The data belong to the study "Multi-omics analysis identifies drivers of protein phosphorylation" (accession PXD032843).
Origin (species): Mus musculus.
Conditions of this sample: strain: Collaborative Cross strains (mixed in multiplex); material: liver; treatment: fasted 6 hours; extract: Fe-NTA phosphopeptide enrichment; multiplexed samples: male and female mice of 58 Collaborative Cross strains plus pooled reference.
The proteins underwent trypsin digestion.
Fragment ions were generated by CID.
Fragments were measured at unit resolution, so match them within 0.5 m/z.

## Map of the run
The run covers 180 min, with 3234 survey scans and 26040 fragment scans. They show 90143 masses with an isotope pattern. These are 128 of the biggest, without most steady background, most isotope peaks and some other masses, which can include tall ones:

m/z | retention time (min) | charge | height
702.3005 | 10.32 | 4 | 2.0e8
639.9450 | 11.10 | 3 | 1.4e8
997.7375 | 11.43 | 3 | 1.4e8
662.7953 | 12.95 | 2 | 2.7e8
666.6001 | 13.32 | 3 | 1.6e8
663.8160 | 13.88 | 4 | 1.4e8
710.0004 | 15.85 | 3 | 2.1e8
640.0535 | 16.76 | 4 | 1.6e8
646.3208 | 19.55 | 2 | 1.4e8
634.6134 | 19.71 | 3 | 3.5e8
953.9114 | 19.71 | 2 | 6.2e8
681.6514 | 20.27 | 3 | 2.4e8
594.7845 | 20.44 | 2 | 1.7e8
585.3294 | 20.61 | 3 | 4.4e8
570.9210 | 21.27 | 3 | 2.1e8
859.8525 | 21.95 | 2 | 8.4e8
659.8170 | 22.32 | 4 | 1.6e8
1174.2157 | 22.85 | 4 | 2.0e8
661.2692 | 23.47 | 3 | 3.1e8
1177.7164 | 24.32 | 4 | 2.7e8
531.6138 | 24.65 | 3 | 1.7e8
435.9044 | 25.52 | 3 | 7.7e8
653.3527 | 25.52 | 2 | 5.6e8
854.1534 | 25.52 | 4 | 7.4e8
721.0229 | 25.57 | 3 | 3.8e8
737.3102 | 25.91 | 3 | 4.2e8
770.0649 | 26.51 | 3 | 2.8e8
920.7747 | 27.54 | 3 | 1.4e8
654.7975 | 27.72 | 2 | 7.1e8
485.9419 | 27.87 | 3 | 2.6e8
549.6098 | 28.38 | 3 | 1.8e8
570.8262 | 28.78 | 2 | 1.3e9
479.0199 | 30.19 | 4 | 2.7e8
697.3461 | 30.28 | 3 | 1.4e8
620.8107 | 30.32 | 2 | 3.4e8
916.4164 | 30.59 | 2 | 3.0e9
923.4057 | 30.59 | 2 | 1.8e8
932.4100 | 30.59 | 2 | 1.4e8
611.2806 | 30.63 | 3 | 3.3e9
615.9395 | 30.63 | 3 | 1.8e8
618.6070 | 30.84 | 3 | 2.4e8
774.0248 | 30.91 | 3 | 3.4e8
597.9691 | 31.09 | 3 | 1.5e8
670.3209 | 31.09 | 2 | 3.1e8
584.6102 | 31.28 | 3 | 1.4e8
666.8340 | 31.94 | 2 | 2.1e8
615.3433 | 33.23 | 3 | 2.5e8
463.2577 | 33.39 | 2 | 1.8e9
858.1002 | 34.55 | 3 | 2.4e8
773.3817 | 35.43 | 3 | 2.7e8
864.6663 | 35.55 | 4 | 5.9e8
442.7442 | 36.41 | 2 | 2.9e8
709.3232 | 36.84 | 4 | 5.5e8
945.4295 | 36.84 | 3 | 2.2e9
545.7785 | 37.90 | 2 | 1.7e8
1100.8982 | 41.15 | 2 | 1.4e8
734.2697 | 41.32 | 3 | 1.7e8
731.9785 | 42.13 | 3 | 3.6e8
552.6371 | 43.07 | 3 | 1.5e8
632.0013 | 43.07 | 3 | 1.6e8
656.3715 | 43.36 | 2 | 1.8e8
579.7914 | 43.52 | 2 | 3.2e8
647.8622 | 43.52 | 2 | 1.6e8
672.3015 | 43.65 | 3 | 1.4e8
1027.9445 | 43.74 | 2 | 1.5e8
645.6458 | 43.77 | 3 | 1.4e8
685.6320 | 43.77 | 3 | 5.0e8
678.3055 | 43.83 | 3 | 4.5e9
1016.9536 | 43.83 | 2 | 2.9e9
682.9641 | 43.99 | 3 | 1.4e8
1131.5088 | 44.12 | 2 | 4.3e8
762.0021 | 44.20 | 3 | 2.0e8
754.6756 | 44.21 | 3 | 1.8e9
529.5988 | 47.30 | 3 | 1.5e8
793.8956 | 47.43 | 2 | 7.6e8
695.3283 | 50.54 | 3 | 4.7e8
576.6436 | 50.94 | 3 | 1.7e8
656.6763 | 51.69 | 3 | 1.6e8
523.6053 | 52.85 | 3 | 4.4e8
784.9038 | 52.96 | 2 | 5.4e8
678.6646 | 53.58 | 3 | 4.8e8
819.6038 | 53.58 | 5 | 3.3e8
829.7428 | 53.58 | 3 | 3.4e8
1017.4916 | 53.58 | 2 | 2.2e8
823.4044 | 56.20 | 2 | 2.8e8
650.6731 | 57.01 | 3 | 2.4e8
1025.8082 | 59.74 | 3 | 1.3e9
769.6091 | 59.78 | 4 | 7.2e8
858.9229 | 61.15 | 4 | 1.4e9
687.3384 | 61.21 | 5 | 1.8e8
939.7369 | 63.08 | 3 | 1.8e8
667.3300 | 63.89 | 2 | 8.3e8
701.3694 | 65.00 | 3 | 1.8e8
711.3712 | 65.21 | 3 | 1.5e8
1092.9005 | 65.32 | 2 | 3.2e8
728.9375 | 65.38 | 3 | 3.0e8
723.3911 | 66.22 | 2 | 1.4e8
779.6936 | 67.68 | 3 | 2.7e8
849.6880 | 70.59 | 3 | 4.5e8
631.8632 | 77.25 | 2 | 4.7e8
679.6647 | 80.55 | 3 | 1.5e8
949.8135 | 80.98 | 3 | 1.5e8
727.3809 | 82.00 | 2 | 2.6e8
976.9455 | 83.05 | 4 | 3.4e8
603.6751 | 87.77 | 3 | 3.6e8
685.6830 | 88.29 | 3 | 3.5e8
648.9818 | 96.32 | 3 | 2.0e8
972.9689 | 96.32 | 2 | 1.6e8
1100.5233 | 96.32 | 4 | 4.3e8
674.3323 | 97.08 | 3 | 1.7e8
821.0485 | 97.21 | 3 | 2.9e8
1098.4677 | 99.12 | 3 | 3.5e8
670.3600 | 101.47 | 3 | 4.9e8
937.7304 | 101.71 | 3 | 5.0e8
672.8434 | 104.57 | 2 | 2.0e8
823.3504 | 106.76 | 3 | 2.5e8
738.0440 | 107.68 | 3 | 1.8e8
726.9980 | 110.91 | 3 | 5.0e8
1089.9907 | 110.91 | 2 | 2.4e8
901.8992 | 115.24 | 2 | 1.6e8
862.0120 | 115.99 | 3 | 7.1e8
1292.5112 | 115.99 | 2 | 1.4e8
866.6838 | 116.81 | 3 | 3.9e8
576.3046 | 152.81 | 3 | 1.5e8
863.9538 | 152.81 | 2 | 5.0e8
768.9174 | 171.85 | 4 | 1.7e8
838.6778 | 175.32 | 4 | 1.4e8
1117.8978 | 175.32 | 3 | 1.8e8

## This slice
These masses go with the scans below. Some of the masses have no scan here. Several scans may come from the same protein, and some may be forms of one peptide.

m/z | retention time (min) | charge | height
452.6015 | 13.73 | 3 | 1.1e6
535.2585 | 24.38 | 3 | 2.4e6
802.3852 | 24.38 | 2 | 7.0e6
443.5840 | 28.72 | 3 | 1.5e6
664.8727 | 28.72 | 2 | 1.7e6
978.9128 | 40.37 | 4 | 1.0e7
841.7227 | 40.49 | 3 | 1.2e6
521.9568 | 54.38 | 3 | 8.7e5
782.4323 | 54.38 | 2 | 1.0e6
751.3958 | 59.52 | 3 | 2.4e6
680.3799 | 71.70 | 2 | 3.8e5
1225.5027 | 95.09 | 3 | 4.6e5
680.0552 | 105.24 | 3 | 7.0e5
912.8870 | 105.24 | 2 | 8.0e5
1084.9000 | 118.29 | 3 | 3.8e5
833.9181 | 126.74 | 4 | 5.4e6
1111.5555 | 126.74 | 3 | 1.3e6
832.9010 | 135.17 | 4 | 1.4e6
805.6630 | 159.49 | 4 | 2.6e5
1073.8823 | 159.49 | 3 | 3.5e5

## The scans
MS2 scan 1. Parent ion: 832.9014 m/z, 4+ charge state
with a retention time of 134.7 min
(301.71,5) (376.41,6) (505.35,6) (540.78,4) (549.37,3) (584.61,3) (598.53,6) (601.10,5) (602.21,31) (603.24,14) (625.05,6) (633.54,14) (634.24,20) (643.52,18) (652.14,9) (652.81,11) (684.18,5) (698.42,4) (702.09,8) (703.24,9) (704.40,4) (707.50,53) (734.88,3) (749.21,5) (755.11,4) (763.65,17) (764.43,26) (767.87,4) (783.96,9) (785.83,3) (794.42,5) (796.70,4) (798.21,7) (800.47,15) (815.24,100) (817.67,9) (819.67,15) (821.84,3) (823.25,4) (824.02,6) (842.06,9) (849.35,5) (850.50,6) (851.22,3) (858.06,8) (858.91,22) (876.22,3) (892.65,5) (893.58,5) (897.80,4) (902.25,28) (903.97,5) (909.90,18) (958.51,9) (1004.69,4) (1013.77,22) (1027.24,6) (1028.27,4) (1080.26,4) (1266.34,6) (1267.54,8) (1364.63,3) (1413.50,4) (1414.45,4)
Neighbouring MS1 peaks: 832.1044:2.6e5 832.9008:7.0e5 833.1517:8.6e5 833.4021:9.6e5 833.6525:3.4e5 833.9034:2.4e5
Candidates, best first:
* [TMT6plex]-S[Phospho]PSLEEGADAFISSPDIPGTSEETPEK[TMT6plex], 0.65
* [TMT6plex]-SPS[Phospho]LEEGADAFISSPDIPGTSEETPEK[TMT6plex], 0.25
The doubt is over which residue is modified.
Matched peaks (top candidate):
301.71 y3++
376.41 y1
505.35 y2
602.21 y3
603.24 y3 isotope
652.81 y10++
703.24 y4
704.40 y4 isotope
707.50 b11++
815.24 y13++
823.25 b5
842.06 b14-H2O++
850.50 b15-H3PO4++
858.91 y14++
902.25 y15++
958.51 y16++
1013.77 b17++
1413.50 b11
1414.45 b11 isotope

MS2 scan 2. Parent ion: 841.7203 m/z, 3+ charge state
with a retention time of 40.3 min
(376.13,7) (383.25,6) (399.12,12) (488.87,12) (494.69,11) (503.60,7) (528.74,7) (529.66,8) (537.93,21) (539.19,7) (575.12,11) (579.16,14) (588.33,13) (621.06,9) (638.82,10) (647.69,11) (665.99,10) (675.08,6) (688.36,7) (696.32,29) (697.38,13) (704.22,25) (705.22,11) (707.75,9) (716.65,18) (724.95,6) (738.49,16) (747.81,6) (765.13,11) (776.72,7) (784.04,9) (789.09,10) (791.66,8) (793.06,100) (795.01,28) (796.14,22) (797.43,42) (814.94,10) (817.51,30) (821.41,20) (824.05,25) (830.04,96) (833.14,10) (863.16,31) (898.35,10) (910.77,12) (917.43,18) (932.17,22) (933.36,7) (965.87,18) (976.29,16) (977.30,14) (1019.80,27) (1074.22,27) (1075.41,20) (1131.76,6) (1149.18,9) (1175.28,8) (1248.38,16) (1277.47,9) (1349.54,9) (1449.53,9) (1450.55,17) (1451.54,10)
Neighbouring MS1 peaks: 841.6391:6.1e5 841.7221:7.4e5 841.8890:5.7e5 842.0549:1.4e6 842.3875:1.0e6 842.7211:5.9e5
Candidates, best first:
* [TMT6plex]-SASGGDLNGC[Carbamidomethyl]VTTPNS[Phospho]PSLHSR, 0.90
* [TMT6plex]-SASGGDLNGC[Carbamidomethyl]VTTPNSPS[Phospho]LHSR, 0.05
The doubt is over which residue is modified.
Matched peaks (top candidate):
383.25 y7-H3PO4++
399.12 y3
537.93 y9++
539.19 y10-H3PO4++
588.33 y10++
638.82 y11++
665.99 b12-H2O++
675.08 b12++
688.36 y12++
696.32 y6
697.38 y6 isotope
704.22 b6
705.22 b6 isotope
747.81 y14-H3PO4++
817.51 b7
863.16 y7
910.77 y16++
976.29 y9-H3PO4
1074.22 y9
1075.41 y9 isotope
1131.76 b20++
1277.47 y12-H3PO4
1449.53 b13

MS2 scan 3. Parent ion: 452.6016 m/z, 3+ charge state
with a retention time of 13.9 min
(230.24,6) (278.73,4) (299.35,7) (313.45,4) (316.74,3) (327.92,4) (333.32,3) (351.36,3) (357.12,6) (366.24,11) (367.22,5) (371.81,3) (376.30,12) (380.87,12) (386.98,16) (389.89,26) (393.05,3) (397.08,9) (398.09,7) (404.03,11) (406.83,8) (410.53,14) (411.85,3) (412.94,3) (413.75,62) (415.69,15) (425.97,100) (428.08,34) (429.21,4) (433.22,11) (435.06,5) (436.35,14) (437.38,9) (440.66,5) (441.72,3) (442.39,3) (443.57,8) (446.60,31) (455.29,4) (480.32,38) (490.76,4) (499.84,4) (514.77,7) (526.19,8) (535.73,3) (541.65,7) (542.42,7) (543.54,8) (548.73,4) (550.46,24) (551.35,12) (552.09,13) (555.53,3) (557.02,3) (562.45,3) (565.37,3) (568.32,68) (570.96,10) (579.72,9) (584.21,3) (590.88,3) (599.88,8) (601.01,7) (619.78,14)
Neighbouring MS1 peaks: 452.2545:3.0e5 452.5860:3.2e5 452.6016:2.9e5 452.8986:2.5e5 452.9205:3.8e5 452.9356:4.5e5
Candidates, best first: unknown

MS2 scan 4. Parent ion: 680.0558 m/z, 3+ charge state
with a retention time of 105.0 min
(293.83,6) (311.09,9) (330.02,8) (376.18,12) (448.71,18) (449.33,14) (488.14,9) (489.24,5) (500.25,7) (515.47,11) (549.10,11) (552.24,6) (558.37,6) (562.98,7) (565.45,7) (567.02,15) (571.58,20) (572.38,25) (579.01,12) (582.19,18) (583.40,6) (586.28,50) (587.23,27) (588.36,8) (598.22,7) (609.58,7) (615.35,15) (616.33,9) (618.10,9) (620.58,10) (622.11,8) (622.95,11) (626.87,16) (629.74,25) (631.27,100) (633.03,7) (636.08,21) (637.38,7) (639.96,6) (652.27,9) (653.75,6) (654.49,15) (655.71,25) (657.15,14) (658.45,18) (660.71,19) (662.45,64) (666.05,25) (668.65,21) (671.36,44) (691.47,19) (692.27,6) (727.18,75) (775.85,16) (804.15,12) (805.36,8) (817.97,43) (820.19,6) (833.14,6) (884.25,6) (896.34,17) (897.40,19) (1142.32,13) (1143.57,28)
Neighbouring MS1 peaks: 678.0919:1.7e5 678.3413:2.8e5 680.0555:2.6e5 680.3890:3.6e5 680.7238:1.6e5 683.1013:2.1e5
Candidates, best first:
* [TMT6plex]-AS[Phospho]PAPAPQIPAAAPLK[TMT6plex], 0.90
Matched peaks:
293.83 y3++
376.18 y1
448.71 y7++
515.47 b8++
571.58 b9++ or b10-H3PO4++
586.28 y3
618.10 b4-H2O or y10++
620.58 b10++
636.08 b4
655.71 b11++
657.15 y4
691.47 b12++
727.18 b13++
804.15 b6
820.19 y15-H3PO4++
896.34 y7
1142.32 b9

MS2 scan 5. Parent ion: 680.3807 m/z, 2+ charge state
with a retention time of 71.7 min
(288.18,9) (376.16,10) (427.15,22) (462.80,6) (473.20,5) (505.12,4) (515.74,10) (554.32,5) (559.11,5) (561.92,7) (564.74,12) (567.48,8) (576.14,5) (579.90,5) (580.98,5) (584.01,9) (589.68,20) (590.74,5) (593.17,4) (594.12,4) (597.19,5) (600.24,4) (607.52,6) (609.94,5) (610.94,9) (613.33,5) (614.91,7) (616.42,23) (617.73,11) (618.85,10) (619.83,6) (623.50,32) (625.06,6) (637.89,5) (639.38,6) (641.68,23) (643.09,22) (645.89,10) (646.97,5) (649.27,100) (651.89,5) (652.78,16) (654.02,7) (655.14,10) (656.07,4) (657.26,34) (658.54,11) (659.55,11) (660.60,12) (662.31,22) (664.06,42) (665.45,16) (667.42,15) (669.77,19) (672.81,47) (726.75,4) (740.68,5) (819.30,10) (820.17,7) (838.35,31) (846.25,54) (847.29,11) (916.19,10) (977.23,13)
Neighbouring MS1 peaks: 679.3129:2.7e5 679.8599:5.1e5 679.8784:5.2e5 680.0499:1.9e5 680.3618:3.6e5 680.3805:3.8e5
Candidates, best first: no peptide assigned

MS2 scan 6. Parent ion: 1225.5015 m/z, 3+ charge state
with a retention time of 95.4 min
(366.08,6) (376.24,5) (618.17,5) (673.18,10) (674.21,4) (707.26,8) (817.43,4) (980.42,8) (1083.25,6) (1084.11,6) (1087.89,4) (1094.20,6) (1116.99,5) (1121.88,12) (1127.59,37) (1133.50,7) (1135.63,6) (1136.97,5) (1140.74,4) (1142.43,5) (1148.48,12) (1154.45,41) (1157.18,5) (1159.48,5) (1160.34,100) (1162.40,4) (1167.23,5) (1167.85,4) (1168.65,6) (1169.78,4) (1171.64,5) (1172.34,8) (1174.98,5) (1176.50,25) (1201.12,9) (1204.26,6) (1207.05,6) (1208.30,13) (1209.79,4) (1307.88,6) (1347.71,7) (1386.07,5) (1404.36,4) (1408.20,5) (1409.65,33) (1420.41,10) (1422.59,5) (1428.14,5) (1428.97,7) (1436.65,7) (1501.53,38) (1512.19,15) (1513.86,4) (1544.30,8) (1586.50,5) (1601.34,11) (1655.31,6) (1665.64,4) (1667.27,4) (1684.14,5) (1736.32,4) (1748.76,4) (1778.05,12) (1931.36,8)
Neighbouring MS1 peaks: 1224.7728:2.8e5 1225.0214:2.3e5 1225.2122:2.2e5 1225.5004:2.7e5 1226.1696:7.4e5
Candidates, best first:
* [TMT6plex]-HQIVC[Carbamidomethyl]INNDLS[Phospho]EEES[Phospho]DDES[Phospho]EEDEIK[TMT6plex], 0.90
Matched peaks:
376.24 y1
618.17 y3
707.26 b4
980.42 b6
1087.89 b16-H3PO4++
1127.59 y16-H3PO4++
1136.97 b16++
1176.50 y16++
1208.30 b8
1209.79 b18-H3PO4++
1347.71 y19++
1404.36 y20++
1422.59 b21-H3PO4++
1436.65 b10
1544.30 b23-H3PO4++
1586.50 y11-H3PO4
1601.34 b24-H3PO4++

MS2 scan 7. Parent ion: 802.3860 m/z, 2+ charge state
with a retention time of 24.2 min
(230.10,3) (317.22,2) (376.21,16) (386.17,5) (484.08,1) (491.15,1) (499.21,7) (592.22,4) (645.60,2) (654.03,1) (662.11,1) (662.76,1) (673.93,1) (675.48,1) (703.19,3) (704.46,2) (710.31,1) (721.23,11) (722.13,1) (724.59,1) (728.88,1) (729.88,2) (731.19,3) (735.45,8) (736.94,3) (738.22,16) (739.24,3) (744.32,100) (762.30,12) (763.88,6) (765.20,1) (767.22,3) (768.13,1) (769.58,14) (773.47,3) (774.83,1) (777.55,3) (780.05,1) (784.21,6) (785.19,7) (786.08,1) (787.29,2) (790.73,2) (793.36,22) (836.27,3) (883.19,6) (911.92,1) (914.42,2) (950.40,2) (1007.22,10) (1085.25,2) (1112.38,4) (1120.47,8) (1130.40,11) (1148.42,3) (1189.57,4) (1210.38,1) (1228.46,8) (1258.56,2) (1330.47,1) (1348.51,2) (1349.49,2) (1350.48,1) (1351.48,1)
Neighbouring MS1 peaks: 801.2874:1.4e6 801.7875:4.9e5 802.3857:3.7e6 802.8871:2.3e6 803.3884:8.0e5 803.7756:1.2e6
Candidates, best first:
* [TMT6plex]-SS[Phospho]LGNDETDK[TMT6plex], 0.95
Matched peaks:
317.22 b1
376.21 y1
386.17 b2-H3PO4
499.21 b3-H3PO4
592.22 y3
703.19 y4-H2O
721.23 y4
722.13 y4 isotope
785.19 b6-H3PO4
786.08 b6-H3PO4 isotope
793.36 p-H2O++
836.27 y5
883.19 b6
914.42 b7-H3PO4
1007.22 y7
1120.47 y8
1130.40 b9-H3PO4
1189.57 y9-H3PO4
1228.46 b9

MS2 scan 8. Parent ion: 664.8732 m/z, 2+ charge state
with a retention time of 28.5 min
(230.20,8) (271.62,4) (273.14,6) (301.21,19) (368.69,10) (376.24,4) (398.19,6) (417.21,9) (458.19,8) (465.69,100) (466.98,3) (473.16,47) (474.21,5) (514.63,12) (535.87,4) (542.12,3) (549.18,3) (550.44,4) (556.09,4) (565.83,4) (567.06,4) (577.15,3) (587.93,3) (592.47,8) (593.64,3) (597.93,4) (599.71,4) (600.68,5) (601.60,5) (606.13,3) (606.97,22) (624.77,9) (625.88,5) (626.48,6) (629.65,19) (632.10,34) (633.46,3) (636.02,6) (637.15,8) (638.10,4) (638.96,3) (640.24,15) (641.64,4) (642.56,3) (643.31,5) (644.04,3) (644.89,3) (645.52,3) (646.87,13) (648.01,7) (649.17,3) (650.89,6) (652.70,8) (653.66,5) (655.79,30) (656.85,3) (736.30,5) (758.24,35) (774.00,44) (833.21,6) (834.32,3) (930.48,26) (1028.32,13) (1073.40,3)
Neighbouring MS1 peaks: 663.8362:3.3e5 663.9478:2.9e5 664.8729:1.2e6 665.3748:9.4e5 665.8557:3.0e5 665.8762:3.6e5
Candidates, best first:
* [TMT6plex]-APPPPS[Phospho]PK[TMT6plex], 0.99
Matched peaks:
273.14 a1
301.21 b1
368.69 y5-H3PO4++
376.24 y1
398.19 b2
417.21 y6-H3PO4++
465.69 y7-H3PO4++
473.16 y2
474.21 y2 isotope
514.63 y7++
592.47 b4
593.64 b4 isotope
640.24 y3
655.79 p-H2O++
736.30 y5-H3PO4
758.24 b6-H3PO4
930.48 y7-H3PO4
1028.32 y7

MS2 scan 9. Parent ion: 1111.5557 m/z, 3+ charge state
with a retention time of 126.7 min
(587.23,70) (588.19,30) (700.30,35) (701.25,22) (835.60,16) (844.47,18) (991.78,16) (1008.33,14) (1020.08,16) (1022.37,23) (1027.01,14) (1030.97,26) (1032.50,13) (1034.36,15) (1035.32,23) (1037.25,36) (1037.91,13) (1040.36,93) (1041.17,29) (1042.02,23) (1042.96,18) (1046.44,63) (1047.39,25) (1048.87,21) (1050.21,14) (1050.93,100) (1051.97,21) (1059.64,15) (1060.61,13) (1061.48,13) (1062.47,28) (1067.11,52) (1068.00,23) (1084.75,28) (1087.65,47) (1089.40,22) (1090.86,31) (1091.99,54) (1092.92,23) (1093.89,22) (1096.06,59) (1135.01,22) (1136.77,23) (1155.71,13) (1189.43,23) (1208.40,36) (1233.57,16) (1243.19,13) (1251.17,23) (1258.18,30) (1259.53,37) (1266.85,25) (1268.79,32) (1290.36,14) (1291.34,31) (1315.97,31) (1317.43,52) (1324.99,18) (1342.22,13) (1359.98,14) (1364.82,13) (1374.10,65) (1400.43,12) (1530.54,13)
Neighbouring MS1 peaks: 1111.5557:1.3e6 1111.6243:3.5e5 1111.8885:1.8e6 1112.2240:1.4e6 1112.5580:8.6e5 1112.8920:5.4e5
Candidates, best first: no reliable match

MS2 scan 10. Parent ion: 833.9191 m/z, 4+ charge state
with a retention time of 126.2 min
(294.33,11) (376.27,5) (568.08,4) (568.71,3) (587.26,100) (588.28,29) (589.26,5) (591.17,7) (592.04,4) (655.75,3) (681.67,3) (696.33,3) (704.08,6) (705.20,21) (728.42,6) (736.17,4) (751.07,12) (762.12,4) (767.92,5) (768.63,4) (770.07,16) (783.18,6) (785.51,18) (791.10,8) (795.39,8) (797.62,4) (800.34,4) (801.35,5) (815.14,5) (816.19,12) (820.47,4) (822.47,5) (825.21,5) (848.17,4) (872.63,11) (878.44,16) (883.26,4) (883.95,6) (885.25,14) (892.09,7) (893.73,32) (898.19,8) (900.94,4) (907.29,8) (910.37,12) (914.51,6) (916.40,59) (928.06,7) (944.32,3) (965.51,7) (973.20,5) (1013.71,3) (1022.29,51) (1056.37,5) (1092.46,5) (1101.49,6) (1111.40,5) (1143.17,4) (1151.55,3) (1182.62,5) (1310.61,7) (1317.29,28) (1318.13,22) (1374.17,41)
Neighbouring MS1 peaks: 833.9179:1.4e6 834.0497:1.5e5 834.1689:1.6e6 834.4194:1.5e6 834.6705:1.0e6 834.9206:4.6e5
Candidates, best first:
* [TMT6plex]-EVSSRPS[Phospho]T[Phospho]PGLSVVSGISATSEDIPNK[TMT6plex], 0.20
* [TMT6plex]-EVSSRPSTPGLS[Phospho]VVS[Phospho]GISATSEDIPNK[TMT6plex], 0.15
* [TMT6plex]-EVSSRPST[Phospho]PGLS[Phospho]VVSGISATSEDIPNK[TMT6plex], 0.10
* [TMT6plex]-EVSSRPST[Phospho]PGLSVVS[Phospho]GISATSEDIPNK[TMT6plex], 0.10
* something unlisted, 0.45
The doubt is over which residue is modified.
Matched peaks (top candidate):
294.33 y3++
376.27 y1
587.26 y3
588.28 y3 isotope
751.07 b11++
785.51 b12-H2O++
885.25 b6 or b14-NH3++
893.73 b14++
916.40 b16-H3PO4++
965.51 b16++
973.20 b17-H3PO4++
1022.29 b17++
1151.55 b20++
1317.29 b23++

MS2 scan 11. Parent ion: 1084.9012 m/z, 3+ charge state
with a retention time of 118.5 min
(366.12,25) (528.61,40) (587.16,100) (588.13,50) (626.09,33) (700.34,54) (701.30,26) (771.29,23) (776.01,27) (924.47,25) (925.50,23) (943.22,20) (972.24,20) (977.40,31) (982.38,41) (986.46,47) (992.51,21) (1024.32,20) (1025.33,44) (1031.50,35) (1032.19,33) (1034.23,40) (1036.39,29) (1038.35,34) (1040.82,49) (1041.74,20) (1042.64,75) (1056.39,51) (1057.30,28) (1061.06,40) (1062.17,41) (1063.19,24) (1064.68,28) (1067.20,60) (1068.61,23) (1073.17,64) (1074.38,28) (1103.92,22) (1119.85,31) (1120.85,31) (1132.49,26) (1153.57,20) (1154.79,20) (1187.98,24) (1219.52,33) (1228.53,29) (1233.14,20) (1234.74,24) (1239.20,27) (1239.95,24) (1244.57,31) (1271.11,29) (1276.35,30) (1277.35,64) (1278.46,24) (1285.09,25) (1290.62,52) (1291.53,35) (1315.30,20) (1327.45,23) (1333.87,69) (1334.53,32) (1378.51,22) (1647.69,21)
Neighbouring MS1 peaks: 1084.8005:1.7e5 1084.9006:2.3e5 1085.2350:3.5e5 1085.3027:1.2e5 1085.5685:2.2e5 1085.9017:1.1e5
Candidates, best first:
* [TMT6plex]-EVSSRPSTPGLSVVS[Phospho]GISATSEDIPNK[TMT6plex], 0.60
* [TMT6plex]-EVSSRPSTPGLS[Phospho]VVSGISATSEDIPNK[TMT6plex], 0.20
* [TMT6plex]-EVSSRPST[Phospho]PGLSVVSGISATSEDIPNK[TMT6plex], 0.10
* [TMT6plex]-EVSSRPS[Phospho]TPGLSVVSGISATSEDIPNK[TMT6plex], 0.05
The doubt is over which residue is modified.
Matched peaks (top candidate):
587.16 y3
588.13 y3 isotope
700.34 y4
701.30 y4 isotope
771.29 b5-NH3
982.38 b17++
1025.33 b18++
1031.50 y7
1061.06 b19++
1132.49 y8
1153.57 b9-NH3
1219.52 b22++
1228.53 b23-H3PO4++
1233.14 y22++
1277.35 b23++
1285.09 b24-H3PO4++
1290.62 y10
1291.53 y10 isotope
1333.87 b24++

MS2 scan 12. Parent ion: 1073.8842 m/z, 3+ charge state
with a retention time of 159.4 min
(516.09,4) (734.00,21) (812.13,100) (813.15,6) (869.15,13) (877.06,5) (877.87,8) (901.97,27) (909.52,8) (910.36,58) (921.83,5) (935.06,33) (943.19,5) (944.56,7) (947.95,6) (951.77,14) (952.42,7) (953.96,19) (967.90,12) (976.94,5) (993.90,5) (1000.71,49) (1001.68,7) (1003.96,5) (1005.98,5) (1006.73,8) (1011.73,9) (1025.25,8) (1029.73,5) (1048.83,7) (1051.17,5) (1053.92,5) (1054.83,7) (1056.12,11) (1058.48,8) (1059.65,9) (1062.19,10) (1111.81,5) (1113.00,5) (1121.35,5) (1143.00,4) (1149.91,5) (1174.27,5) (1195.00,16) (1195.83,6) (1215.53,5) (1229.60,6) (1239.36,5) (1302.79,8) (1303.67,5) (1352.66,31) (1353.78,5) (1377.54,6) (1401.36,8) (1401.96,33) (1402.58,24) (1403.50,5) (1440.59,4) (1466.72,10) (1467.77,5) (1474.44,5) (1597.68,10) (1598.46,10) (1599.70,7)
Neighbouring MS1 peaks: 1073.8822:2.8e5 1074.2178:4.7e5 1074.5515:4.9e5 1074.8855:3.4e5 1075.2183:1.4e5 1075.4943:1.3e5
Candidates, best first:
* [TMT6plex]-GTQPGLQEAQQVRPVT[Phospho]PSGFSEVVGSALA, 0.95
Matched peaks:
516.09 b3
734.00 b12++
812.13 b13++
910.36 b15++
951.77 b16-H3PO4++
1000.71 b16++
1005.98 y20-H3PO4++
1195.00 b20++
1302.79 b22++
1401.96 b24++
1402.58 y15-H3PO4
1403.50 y15-H3PO4 isotope
1466.72 b12
1467.77 b12 isotope
1597.68 y16

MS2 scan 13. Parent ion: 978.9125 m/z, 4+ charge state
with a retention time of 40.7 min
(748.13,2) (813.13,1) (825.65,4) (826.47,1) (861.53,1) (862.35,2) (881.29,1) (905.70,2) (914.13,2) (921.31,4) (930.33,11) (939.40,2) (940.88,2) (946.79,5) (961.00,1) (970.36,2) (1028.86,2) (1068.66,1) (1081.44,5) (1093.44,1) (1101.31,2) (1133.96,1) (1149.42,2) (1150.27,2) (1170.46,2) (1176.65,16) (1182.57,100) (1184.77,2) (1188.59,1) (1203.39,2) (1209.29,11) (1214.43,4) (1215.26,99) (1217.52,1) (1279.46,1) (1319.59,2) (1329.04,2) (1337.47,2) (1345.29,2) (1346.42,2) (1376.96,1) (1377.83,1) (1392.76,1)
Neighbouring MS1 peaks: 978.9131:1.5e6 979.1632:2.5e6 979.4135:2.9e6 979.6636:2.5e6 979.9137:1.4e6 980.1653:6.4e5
Candidates, best first:
* [TMT6plex]-DC[Carbamidomethyl]QDIQQLDSEENDHQLSGDDEHGS[Phospho]HVQDPR, 0.65
* [TMT6plex]-DC[Carbamidomethyl]QDIQQLDSEENDHQLS[Phospho]GDDEHGSHVQDPR, 0.25
* something unlisted, 0.10
The doubt is over which residue is modified.
Matched peaks (top candidate):
748.13 b4
1149.42 b17++
1176.65 y20++

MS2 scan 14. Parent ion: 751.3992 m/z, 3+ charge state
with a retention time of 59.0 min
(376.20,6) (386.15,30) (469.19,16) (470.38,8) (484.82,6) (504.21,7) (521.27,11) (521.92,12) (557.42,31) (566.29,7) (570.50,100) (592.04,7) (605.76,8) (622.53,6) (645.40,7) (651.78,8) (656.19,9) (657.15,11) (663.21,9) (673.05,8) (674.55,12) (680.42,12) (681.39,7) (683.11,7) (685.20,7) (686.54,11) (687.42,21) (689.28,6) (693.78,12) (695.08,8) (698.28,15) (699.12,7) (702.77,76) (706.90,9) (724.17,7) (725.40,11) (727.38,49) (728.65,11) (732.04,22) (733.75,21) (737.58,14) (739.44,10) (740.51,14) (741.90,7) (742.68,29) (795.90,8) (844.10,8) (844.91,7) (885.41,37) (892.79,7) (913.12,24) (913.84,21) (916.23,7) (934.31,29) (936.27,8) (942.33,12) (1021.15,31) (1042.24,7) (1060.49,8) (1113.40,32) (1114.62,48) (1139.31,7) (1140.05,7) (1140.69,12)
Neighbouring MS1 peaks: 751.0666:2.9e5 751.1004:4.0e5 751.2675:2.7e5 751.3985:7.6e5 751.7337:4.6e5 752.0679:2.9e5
Candidates, best first:
* [TMT6plex]-APAPPPPQQPPPS[Phospho]PVVPNR, 0.99
Matched peaks:
386.15 y3
469.19 b3
521.92 y9++
557.42 b9++
570.50 y10++
605.76 b10++
663.21 b5 or y6-H2O
689.28 y12-H2O++
693.78 b12-H2O++
698.28 y12++
702.77 b12++
737.58 b13-H3PO4++
844.10 y15++
885.41 b16-H3PO4++
934.31 b16++
1042.24 y9
1113.40 b9
1139.31 y10

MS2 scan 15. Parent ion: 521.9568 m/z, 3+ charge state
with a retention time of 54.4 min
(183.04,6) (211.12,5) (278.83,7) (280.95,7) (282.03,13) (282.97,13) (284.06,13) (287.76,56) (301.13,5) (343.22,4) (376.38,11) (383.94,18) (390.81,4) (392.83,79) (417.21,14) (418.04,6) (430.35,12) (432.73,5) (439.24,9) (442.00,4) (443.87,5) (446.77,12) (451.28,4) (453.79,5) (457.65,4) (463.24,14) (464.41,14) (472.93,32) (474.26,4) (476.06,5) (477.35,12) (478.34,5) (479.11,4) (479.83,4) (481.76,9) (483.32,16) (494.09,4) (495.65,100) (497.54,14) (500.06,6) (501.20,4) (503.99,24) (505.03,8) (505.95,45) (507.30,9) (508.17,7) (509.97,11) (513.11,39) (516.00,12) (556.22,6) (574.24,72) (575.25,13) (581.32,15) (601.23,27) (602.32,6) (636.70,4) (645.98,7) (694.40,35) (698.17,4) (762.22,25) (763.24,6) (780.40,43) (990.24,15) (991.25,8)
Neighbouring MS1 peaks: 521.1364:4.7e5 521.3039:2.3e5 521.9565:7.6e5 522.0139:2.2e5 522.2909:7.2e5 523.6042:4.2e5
Candidates, best first:
* [TMT6plex]-GAGS[Phospho]PTPLPTK[TMT6plex], 0.90
Matched peaks:
287.76 y3++
376.38 y1
392.83 y5++
430.35 b7-H2O++
439.24 b7++
446.77 b8-H3PO4++
477.35 y2
478.34 y2 isotope
495.65 b8++
516.00 p-H2O+++
556.22 y3-H2O
574.24 y3
581.32 b5-H3PO4
762.22 b6-H2O
763.24 b6-H2O isotope
780.40 b6
990.24 b8
991.25 b8 isotope

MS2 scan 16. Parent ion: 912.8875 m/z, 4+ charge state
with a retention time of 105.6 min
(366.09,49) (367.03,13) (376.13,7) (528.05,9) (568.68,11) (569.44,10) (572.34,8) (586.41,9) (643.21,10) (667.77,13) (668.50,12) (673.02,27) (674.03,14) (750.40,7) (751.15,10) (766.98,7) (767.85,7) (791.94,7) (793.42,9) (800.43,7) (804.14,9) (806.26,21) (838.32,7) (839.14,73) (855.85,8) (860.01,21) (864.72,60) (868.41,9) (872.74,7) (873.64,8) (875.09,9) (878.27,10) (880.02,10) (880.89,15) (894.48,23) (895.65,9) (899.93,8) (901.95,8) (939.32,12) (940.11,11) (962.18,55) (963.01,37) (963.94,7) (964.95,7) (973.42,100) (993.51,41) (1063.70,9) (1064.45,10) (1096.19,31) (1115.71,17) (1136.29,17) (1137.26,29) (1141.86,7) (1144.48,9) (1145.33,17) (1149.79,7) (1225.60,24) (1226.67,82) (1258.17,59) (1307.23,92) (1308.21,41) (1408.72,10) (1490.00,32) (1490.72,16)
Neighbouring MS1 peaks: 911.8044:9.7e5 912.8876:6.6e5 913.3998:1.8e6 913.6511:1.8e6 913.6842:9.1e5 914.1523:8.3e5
Candidates, best first: none found

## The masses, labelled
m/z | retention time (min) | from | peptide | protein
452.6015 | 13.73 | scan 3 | unassigned | -
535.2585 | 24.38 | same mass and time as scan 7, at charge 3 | [TMT6plex]-SS[Phospho]LGNDETDK[TMT6plex] | Cobl
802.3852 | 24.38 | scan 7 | [TMT6plex]-SS[Phospho]LGNDETDK[TMT6plex] | Cobl
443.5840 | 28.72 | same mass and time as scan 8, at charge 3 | [TMT6plex]-APPPPS[Phospho]PK[TMT6plex] | Cobl
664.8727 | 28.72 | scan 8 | [TMT6plex]-APPPPS[Phospho]PK[TMT6plex] | Cobl
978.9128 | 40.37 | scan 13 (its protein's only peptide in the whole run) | [TMT6plex]-DC[Carbamidomethyl]QDIQQLDSEENDHQLSGDDEHGS[Phospho]HVQDPR (site uncertain) | Asgr2 (rests on one peptide)
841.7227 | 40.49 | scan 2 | [TMT6plex]-SASGGDLNGC[Carbamidomethyl]VTTPNS[Phospho]PSLHSR (site uncertain) | Cobl
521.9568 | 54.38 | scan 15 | [TMT6plex]-GAGS[Phospho]PTPLPTK[TMT6plex] | Bicra
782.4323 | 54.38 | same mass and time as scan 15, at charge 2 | [TMT6plex]-GAGS[Phospho]PTPLPTK[TMT6plex] | Bicra
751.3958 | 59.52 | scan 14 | [TMT6plex]-APAPPPPQQPPPS[Phospho]PVVPNR | Cobl
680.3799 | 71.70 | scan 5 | unassigned | -
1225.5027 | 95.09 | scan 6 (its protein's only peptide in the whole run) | [TMT6plex]-HQIVC[Carbamidomethyl]INNDLS[Phospho]EEES[Phospho]DDES[Phospho]EEDEIK[TMT6plex] | Npm3 (rests on one peptide)
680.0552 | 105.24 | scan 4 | [TMT6plex]-AS[Phospho]PAPAPQIPAAAPLK[TMT6plex] | Bicra
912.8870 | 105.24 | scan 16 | unassigned | -
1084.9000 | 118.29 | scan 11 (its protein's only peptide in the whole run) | [TMT6plex]-EVSSRPSTPGLSVVS[Phospho]GISATSEDIPNK[TMT6plex] (site uncertain) | Gapvd1 (rests on one peptide)
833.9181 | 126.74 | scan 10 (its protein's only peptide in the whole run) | [TMT6plex]-EVSSRPS[Phospho]T[Phospho]PGLSVVSGISATSEDIPNK[TMT6plex] (only a guess) | Gapvd1, if the peptide is right (rests on one peptide)
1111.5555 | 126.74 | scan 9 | unassigned | -
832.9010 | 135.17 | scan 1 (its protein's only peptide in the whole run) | [TMT6plex]-S[Phospho]PSLEEGADAFISSPDIPGTSEETPEK[TMT6plex] (site uncertain) | Slc43a1 (rests on one peptide)
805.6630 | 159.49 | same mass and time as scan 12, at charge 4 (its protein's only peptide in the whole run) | [TMT6plex]-GTQPGLQEAQQVRPVT[Phospho]PSGFSEVVGSALA | Dus1l (rests on one peptide)
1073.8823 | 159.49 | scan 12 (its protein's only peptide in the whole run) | [TMT6plex]-GTQPGLQEAQQVRPVT[Phospho]PSGFSEVVGSALA | Dus1l (rests on one peptide)

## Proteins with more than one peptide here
- Scans 2, 7, 8 and 14: 4 peptides of Protein cordon-bleu (Cobl, Q5NBX1). These scans cover residues 234-243, 279-300, 327-334 and 360-378 of its 1337 residues.
- Scans 4 and 15: 2 peptides of BRD4-interacting chromatin-remodeling complex-associated protein (Bicra, F8VPZ9). These scans cover residues 756-771 and 1424-1434 of its 1578 residues.